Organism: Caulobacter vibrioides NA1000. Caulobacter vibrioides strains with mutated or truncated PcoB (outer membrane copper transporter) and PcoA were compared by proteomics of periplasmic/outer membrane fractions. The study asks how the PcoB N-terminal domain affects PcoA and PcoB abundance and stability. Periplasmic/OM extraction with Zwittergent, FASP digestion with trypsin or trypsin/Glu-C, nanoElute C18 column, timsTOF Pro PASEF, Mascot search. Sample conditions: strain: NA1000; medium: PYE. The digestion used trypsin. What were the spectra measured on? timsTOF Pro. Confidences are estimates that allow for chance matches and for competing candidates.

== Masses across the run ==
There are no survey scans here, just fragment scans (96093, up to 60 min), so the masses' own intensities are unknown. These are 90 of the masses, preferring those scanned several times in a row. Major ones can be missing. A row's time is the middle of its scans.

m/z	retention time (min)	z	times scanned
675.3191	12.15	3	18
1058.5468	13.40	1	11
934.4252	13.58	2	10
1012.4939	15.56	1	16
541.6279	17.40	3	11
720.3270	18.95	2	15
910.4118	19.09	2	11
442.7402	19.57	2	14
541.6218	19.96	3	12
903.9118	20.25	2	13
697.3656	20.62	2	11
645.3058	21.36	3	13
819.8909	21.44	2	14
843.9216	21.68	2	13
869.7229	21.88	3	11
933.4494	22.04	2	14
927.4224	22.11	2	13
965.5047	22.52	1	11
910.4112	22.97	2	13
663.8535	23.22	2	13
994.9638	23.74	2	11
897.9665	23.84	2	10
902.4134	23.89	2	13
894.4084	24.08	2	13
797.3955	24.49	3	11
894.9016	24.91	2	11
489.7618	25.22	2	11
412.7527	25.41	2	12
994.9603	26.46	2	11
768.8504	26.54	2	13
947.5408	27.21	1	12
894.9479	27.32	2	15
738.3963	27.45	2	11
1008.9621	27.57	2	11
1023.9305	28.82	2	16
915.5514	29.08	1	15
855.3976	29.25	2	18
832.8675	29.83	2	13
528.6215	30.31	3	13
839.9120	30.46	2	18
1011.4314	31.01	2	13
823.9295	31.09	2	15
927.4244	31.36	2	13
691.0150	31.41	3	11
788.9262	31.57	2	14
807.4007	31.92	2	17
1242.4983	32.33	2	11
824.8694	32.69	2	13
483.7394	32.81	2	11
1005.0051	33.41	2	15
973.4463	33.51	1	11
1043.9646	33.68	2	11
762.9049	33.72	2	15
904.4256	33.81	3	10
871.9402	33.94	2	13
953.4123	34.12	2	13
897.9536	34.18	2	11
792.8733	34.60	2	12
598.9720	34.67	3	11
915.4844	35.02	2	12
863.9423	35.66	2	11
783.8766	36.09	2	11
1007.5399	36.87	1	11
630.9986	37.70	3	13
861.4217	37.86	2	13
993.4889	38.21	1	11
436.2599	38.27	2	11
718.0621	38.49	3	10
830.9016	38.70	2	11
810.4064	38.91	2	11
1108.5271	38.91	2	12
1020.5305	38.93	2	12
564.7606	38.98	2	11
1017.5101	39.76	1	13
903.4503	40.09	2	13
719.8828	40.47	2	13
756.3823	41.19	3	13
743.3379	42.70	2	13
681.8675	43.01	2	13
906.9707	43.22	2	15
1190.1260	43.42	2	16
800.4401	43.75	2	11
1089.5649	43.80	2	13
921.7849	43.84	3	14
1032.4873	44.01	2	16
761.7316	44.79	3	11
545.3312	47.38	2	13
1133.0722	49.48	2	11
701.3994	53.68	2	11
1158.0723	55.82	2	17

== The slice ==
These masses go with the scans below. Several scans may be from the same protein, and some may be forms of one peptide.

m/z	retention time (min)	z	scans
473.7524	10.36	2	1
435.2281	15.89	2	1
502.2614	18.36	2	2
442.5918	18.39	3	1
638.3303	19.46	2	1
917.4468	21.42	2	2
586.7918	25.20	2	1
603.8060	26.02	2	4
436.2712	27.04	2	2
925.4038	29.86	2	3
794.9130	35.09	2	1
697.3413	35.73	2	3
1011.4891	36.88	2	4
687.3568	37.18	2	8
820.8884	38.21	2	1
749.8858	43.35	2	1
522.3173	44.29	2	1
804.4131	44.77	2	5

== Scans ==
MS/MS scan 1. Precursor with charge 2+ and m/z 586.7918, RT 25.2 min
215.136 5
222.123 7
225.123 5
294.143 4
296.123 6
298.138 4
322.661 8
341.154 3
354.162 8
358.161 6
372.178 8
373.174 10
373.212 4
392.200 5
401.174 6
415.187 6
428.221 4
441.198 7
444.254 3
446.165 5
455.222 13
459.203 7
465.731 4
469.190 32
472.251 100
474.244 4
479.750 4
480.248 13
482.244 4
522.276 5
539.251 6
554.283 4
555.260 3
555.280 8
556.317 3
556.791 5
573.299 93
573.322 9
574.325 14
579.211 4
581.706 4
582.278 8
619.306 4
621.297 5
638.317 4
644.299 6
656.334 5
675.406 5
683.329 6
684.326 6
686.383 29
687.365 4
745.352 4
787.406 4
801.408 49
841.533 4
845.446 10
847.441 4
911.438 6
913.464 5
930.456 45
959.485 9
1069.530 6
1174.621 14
Labelled peaks: {"a2+": 215.136, "b2-H2O+": 225.123, "int PAE": 298.138, "b3-H2O+": 354.162, "int LED": 358.161, "b3+": 372.178, "y7-H2O++": 392.200, "y4-NH3+": 455.222, "y8++": 465.731, "b4-H2O+": 469.190, "y4+": 472.251, "y9++": 522.276, "y5-H2O+": 555.280, "y5+": 573.299, "b5-H2O+": 582.278, "b6-H2O+": 683.329, "y6+": 686.383, "y7+": 801.408, "y8+": 930.456}
Match: ELEDLTPAER
Estimated confidence: 99%
Not ruled out: none
Protein: HIT1 protein (CCNA_03772, A0A0H3CE99)

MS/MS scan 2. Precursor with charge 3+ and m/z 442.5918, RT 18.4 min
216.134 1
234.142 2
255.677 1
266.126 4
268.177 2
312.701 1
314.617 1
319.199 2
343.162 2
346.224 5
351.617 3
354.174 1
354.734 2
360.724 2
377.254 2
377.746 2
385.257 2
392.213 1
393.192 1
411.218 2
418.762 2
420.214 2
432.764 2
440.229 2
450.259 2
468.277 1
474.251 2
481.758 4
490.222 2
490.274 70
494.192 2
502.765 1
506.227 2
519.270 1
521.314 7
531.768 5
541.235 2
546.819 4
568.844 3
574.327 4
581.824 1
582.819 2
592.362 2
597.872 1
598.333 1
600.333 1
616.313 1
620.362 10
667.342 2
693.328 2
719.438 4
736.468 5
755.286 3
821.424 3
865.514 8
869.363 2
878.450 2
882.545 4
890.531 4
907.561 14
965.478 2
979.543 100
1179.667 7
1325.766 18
Labelled peaks: {"y2-H2O+": 216.134, "y2+": 234.142, "b6++": 319.199, "int VQD": 343.162, "b8++": 432.764, "b4-NH3+": 450.259, "b9-NH3++": 481.758, "b9++": 490.274, "b10++": 546.819, "b11-NH3++": 581.824, "b6-NH3+": 620.362, "b7-NH3+": 719.438, "b7+": 736.468, "b9+": 979.543, "b11+": 1179.667, "parent+": 1325.766}
Match: RRPGIGVQDLSK
Estimated confidence: 99%
Not ruled out: none
Protein: MarR-family transcriptional regulator (CCNA_03025, A0A0H3CC21)

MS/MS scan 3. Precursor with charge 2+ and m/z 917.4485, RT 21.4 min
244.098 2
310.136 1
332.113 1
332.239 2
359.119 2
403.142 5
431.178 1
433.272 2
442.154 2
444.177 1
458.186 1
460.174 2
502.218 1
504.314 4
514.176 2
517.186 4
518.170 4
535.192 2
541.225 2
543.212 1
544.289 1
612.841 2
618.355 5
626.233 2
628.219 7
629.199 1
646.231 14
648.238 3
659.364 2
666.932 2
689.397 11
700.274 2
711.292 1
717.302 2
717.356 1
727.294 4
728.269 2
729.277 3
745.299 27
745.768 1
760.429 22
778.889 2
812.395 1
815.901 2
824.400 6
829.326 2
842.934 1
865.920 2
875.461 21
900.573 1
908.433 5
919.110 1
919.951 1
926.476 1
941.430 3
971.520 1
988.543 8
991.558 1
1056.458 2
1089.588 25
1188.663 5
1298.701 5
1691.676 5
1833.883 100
Labelled peaks: no assignments
Match: unknown

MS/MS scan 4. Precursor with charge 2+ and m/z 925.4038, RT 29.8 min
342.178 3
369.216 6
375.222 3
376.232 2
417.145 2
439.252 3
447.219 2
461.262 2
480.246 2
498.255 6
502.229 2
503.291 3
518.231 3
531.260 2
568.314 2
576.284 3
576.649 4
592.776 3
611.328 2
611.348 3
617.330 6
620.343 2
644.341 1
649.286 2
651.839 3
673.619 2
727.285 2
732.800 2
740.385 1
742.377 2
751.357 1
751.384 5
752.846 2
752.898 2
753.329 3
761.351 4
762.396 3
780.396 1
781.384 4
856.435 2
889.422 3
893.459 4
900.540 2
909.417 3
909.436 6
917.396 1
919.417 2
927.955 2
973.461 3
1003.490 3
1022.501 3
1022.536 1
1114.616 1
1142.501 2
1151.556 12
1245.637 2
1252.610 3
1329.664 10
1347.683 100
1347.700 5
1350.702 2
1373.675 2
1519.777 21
Labelled peaks: no assignments
Match: no confident match

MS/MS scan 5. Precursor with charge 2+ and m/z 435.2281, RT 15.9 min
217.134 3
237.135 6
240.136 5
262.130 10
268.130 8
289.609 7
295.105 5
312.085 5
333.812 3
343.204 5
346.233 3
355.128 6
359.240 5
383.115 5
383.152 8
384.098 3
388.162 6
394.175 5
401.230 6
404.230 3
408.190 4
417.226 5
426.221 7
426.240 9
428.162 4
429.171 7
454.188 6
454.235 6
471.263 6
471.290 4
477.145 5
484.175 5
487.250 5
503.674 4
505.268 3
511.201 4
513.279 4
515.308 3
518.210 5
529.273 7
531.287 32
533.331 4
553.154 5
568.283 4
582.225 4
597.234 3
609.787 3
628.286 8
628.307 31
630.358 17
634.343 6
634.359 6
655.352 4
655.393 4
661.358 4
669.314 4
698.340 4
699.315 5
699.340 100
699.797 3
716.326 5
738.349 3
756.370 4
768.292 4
Labelled peaks: {"parent-H2O++": 426.221, "b5+": 454.235, "y6+": 628.307, "y7+": 699.340, "y8-H2O+": 738.349, "y8+": 756.370}
Match: LGAPDPSGR
Estimated confidence: 90%
Not ruled out: none
Protein: a variant or close relative of Glutamate synthase (NADPH) small chain GltD (gltD, A0A0H3CCY2)

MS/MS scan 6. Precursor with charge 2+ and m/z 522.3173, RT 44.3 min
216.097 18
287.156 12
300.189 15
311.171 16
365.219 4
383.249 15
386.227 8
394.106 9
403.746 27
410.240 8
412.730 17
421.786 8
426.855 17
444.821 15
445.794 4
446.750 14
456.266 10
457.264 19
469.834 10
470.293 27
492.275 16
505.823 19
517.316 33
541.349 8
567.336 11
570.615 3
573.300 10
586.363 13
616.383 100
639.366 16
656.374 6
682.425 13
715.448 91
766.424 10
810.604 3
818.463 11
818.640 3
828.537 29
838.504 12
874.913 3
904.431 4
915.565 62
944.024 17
Labelled peaks: {"b3+": 216.097, "b4-H2O+": 311.171, "b5-H2O+": 410.240, "y4+": 517.316, "y5+": 616.383, "y6+": 715.448, "b8-H2O+": 766.424, "y7+": 828.537, "y8+": 915.565}
Match: GASLVVWAIK
Estimated confidence: 99%
Not ruled out: none
Protein: Glutamate synthase (NADPH) small chain GltD (gltD, A0A0H3CCY2)

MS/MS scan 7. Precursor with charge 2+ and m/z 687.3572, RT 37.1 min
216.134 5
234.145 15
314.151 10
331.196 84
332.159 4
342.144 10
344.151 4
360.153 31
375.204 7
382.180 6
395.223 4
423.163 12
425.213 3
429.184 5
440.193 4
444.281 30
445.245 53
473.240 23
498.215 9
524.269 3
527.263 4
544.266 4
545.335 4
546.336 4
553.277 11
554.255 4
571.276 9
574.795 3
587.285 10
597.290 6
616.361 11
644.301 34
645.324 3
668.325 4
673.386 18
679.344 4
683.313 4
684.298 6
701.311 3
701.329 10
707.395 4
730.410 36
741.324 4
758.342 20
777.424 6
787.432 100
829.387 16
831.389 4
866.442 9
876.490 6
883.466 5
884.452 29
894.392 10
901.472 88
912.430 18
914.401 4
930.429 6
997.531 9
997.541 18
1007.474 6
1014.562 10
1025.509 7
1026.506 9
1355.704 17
Labelled peaks: {"b5+": 498.215, "b6+": 597.290, "b7+": 668.325, "y7+": 777.424, "b9+": 866.442, "y8+": 876.490}
Match: DPGDIVAPTYLGR
Estimated confidence: 90%
Not ruled out: none
Protein: Molybdopterin-guanine dinucleotide biosynthesis protein A (CCNA_00019, A0A0H3C2J2)

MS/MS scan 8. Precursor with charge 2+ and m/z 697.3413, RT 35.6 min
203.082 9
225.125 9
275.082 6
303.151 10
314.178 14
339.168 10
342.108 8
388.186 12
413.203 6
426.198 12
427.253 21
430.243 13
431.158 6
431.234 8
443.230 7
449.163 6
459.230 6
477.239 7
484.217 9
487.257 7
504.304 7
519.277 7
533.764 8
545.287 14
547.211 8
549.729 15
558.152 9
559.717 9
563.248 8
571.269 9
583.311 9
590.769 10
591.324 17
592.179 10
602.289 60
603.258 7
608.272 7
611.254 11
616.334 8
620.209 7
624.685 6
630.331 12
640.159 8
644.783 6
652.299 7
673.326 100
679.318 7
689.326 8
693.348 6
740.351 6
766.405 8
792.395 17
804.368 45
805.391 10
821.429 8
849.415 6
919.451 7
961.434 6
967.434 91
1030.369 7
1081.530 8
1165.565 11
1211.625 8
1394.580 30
Labelled peaks: {"b4+": 427.253, "y4+": 430.243, "y9++": 484.217, "int IELY": 519.277, "y6+": 602.289, "y7+": 673.326, "b7+": 792.395, "y8+": 804.368, "b8+": 849.415, "y9+": 967.434}
Match: AIELYMAGDPASR
Estimated confidence: 99%
Not ruled out: none
Protein: L,D-transpeptidase LdtD (ldtD, A0A0H3C6Z6)

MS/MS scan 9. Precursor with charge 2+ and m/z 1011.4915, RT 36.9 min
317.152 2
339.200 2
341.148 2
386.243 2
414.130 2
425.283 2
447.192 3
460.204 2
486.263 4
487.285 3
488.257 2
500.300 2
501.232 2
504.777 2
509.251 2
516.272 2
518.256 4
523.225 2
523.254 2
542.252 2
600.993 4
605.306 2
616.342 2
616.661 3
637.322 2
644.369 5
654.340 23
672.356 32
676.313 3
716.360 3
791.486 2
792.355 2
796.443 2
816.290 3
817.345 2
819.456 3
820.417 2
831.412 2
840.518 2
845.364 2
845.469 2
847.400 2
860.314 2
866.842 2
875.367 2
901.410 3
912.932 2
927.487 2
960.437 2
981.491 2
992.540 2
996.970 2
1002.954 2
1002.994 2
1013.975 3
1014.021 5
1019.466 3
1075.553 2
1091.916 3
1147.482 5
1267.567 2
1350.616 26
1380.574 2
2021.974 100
Labelled peaks: {"y5-NH3+": 501.232, "y5+": 518.256, "b7-H2O+": 654.340, "b7+": 672.356, "y10+": 1019.466, "y13+": 1350.616, "parent+": 2021.974}
Match: LSLGDSVPAYDSGELNAEGK
Estimated confidence: 60%
Not ruled out: none
Protein: Glutamate synthase (NADPH) small chain GltD (gltD, A0A0H3CCY2), if the peptide is right

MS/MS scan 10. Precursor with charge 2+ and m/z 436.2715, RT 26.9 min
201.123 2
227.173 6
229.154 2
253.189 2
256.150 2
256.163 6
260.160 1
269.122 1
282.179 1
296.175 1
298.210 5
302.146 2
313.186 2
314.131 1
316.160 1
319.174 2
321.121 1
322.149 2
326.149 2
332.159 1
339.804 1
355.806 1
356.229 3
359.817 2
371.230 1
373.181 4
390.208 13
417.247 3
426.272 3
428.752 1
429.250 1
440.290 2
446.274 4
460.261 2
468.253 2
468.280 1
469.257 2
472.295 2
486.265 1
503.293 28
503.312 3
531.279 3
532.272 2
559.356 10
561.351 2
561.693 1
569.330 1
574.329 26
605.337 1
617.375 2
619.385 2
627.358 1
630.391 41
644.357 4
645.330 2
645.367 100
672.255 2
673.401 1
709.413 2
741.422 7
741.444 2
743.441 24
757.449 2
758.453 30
Labelled peaks: {"b2+": 227.173, "int LAA": 256.163, "b3+": 298.210, "y3-NH3+": 302.146, "int ALAG": 313.186, "y3+": 319.174, "y4-NH3+": 373.181, "y4+": 390.208, "y5-NH3+": 486.265, "y5+": 503.293, "y6+": 574.329, "y7-H2O+": 627.358, "y7+": 645.367, "y8-NH3+": 741.422, "y8+": 758.453}
Match: ILAALAGSR
Estimated confidence: 99%
Not ruled out: none
Protein: MarR-family transcriptional regulator (CCNA_03025, A0A0H3CC21)

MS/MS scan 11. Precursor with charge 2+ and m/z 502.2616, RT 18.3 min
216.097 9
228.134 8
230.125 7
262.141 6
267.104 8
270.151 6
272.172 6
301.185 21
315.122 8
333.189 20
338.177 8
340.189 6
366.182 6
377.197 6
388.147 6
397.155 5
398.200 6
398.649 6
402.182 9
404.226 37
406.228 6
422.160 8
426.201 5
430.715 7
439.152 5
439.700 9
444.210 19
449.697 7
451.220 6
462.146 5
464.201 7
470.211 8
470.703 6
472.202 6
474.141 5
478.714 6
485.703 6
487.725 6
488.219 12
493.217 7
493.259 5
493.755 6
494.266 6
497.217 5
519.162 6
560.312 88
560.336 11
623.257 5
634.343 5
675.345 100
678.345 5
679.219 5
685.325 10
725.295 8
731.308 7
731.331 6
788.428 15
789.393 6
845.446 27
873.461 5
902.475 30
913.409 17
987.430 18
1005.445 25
Labelled peaks: {"b3+": 216.097, "int GGL": 228.134, "y3+": 333.189, "y7++": 338.177, "y4+": 404.226, "b5-H2O+": 426.201, "b5+": 444.210, "parent-H2O++": 493.259, "parent-NH3++": 493.755, "y6+": 560.312, "y7+": 675.345, "y8+": 788.428, "y9+": 845.446, "y10+": 902.475}
Match: TGGLDGVAGTR
Estimated confidence: 99%
Not ruled out: none
Protein: MarR-family transcriptional regulator (CCNA_03025, A0A0H3CC21)

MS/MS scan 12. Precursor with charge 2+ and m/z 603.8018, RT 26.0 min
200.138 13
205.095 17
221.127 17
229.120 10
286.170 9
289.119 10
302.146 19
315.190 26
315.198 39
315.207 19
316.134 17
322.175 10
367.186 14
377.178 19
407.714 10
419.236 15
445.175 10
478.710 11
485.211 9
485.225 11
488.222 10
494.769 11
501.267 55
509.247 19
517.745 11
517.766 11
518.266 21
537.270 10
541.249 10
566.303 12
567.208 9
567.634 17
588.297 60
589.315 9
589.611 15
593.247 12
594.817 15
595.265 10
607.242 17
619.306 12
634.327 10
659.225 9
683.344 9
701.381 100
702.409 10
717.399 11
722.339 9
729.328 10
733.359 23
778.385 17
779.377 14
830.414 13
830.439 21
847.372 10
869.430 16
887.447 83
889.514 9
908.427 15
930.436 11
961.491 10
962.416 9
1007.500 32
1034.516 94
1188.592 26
Labelled peaks: {"y2-H2O+": 200.138, "int FG": 205.095, "b3-H2O+": 302.146, "y3+": 315.207, "b4+": 377.178, "b5-H2O+": 488.222, "y5+": 501.267, "y10-NH3++": 509.247, "y10++": 517.766, "y6+": 588.297, "b6+": 619.306, "y7+": 701.381, "y8+": 830.414, "y9-H2O+": 869.430, "y9+": 887.447, "y10+": 1034.516}
Match: ATFGELSGEPAK
Estimated confidence: 99%
Not ruled out: none
Protein: Uncharacterized protein (CCNA_03901, A0A0H3ICZ4)

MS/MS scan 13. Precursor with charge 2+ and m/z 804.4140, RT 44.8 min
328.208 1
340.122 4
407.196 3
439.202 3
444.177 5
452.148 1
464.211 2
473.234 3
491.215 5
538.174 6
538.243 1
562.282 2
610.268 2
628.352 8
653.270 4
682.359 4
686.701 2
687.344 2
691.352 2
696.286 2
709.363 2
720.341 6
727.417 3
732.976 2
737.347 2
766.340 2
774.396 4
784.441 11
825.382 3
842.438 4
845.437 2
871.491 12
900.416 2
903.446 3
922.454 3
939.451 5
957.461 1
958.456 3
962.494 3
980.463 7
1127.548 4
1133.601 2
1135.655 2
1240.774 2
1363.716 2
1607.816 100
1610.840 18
Labelled peaks: {"y5+": 628.352, "y12++": 682.359, "y6+": 727.417, "b6+": 737.347, "y7+": 784.441, "b9+": 980.463, "y10+": 1133.601, "parent+": 1607.816}
Match: FPETYVSGVPVWAR
Estimated confidence: 90%
Not ruled out: none
Protein: Uncharacterized protein (CCNA_03901, A0A0H3ICZ4)

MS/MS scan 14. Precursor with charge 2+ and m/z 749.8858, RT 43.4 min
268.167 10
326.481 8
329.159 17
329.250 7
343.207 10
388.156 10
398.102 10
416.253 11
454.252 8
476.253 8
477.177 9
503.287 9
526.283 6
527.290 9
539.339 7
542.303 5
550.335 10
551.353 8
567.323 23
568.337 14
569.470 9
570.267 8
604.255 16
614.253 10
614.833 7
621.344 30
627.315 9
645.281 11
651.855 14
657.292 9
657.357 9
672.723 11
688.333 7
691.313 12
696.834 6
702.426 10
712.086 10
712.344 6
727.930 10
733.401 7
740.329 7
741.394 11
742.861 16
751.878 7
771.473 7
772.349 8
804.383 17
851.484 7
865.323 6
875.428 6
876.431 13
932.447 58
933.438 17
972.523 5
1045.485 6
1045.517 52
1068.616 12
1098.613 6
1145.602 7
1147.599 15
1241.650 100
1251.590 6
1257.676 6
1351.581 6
Labelled peaks: {"int APV": 268.167, "b4+": 454.252, "a5+": 539.339, "int PVLGAL": 551.353, "b5+": 567.323, "y7+": 691.313, "y8+": 804.383, "y9+": 875.428, "y10+": 932.447, "y11+": 1045.517, "y13+": 1241.650}
Match: WAPVLGALSGDEGAR
Estimated confidence: 90%
Not ruled out: none
Protein: Molybdopterin-guanine dinucleotide biosynthesis protein A (CCNA_00019, A0A0H3C2J2)

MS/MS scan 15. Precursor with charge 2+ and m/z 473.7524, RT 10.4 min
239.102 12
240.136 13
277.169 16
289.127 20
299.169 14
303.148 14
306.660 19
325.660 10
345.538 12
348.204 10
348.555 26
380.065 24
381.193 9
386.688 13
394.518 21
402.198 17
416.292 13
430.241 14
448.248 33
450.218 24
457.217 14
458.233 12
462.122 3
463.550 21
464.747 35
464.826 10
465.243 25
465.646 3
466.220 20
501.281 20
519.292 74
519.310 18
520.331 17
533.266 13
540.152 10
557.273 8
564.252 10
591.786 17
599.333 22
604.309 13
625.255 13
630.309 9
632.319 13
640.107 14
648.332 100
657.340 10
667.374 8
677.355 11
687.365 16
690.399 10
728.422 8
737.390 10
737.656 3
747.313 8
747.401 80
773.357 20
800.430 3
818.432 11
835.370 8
Labelled peaks: {"b3+": 299.169, "y4-H2O+": 430.241, "y4+": 448.248, "parent-H2O++": 464.747, "parent-NH3++": 465.243, "y5-H2O+": 501.281, "y5+": 519.292, "y6-H2O+": 630.309, "y6+": 648.332, "y7+": 747.401, "y8-H2O+": 800.430, "y8+": 818.432}
Match: QAVEATATR
Estimated confidence: 99%
Not ruled out: none
Protein: Molybdopterin-guanine dinucleotide biosynthesis protein A (CCNA_00019, A0A0H3C2J2)

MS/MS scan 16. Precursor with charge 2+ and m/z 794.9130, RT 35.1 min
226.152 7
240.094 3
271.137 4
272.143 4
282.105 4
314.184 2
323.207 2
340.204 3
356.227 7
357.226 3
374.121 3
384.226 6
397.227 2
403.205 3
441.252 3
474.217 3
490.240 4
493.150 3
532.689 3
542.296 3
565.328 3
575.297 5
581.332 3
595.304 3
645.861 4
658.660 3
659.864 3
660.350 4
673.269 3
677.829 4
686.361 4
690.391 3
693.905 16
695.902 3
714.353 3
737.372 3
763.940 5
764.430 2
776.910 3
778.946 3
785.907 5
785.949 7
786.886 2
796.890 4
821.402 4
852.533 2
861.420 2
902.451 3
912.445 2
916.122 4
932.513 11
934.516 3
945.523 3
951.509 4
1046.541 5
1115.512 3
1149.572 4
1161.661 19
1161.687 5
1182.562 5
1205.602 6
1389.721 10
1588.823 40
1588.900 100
Labelled peaks: no assignments
Match: no confident match

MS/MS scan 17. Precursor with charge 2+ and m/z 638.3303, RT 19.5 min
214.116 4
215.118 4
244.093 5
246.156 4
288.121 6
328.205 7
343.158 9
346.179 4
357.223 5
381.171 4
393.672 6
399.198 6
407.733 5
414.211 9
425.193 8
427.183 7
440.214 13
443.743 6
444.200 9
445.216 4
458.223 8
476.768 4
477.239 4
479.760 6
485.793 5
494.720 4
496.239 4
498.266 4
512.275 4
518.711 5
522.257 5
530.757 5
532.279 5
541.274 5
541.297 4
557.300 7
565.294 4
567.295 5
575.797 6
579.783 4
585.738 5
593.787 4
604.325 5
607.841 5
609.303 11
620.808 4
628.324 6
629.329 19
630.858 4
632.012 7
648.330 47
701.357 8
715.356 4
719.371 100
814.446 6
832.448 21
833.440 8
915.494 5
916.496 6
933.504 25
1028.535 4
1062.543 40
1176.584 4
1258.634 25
Labelled peaks: {"b2+": 214.116, "int NE": 244.093, "int GET": 288.121, "b3+": 343.158, "y3-H2O+": 357.223, "b4-NH3+": 427.183, "b4+": 444.200, "int NETL": 458.223, "b5+": 557.300, "y11-H2O++": 579.783, "b6+": 628.324, "parent-H2O++": 629.329, "y6+": 648.330, "y7-H2O+": 701.357, "b7+": 715.356, "y7+": 719.371, "y8-H2O+": 814.446, "y8+": 832.448, "y9-H2O+": 915.494, "y9+": 933.504, "y10+": 1062.543, "y11+": 1176.584}
Match: VNETLASGETVR
Estimated confidence: 99%
Not ruled out: none
Protein: L,D-transpeptidase LdtD (ldtD, A0A0H3C6Z6)

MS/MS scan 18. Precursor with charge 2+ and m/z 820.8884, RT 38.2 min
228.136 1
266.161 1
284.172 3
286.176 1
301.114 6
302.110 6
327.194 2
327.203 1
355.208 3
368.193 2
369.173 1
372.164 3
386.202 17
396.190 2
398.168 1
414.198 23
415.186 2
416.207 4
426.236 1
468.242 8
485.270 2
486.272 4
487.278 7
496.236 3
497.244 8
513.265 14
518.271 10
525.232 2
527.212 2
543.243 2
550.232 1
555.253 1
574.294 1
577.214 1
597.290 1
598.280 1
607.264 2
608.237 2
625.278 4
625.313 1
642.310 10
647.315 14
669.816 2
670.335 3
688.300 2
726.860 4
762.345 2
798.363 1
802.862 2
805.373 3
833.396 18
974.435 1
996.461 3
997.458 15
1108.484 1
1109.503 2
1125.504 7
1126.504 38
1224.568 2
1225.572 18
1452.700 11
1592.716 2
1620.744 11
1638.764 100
Labelled peaks: no assignments
Match: unassigned
A peptide near this m/z would explain some peaks: GENLVEYWEYAHK (2+), giving y2+ 284.172, b3+ 301.114, y3+ 355.208, b4+ 414.198, b5+ 513.265, y4+ 518.271, b6+ 642.310, y5+ 647.315, b7+ 805.373, y6+ 833.396, y7+ 996.461, y8+ 1125.504, y9+ 1224.568

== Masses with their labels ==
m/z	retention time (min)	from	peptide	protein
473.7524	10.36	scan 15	QAVEATATR	Molybdopterin-guanine dinucleotide biosynthesis protein A (A0A0H3C2J2)
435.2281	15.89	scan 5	LGAPDPSGR	a variant or close relative of gltD
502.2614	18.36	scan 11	TGGLDGVAGTR	MarR-family transcriptional regulator (A0A0H3CC21)
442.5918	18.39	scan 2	RRPGIGVQDLSK	MarR-family transcriptional regulator (A0A0H3CC21)
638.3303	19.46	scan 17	VNETLASGETVR	ldtD
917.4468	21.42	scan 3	unassigned	-
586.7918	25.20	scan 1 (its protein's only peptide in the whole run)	ELEDLTPAER	HIT1 protein (A0A0H3CE99) (rests on one peptide)
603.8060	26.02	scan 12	ATFGELSGEPAK	Uncharacterized protein (A0A0H3ICZ4)
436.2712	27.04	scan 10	ILAALAGSR	MarR-family transcriptional regulator (A0A0H3CC21)
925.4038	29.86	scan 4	unassigned	-
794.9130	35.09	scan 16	unassigned	-
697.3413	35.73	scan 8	AIELYMAGDPASR	ldtD
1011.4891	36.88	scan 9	LSLGDSVPAYDSGELNAEGK (uncertain)	gltD, if the peptide is right
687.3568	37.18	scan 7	DPGDIVAPTYLGR	Molybdopterin-guanine dinucleotide biosynthesis protein A (A0A0H3C2J2)
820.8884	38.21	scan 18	unassigned	-
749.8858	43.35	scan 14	WAPVLGALSGDEGAR	Molybdopterin-guanine dinucleotide biosynthesis protein A (A0A0H3C2J2)
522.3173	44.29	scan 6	GASLVVWAIK	gltD
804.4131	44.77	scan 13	FPETYVSGVPVWAR	Uncharacterized protein (A0A0H3ICZ4)

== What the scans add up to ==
- Scans 2, 10 and 11: 3 peptides of MarR-family transcriptional regulator (CCNA_03025, A0A0H3CC21). These scans cover residues 63-74, 137-147 and 149-157 of its 168 residues.
- Scans 5 and 6: 2 peptides of Glutamate synthase (NADPH) small chain GltD (gltD, A0A0H3CCY2) or of its close relatives. Scan 9 may belong here too.
- Scans 7, 14 and 15: 3 peptides of Molybdopterin-guanine dinucleotide biosynthesis protein A (CCNA_00019, A0A0H3C2J2). These scans cover residues 64-72, 133-145 and 156-170 of its 210 residues.
- Scans 8 and 17: 2 peptides of L,D-transpeptidase LdtD (ldtD, A0A0H3C6Z6). These scans cover residues 90-102 and 447-458 of its 502 residues.
- Scans 12 and 13: 2 peptides of Uncharacterized protein (CCNA_03901, A0A0H3ICZ4). These scans cover residues 8-21 and 76-87 of its 107 residues.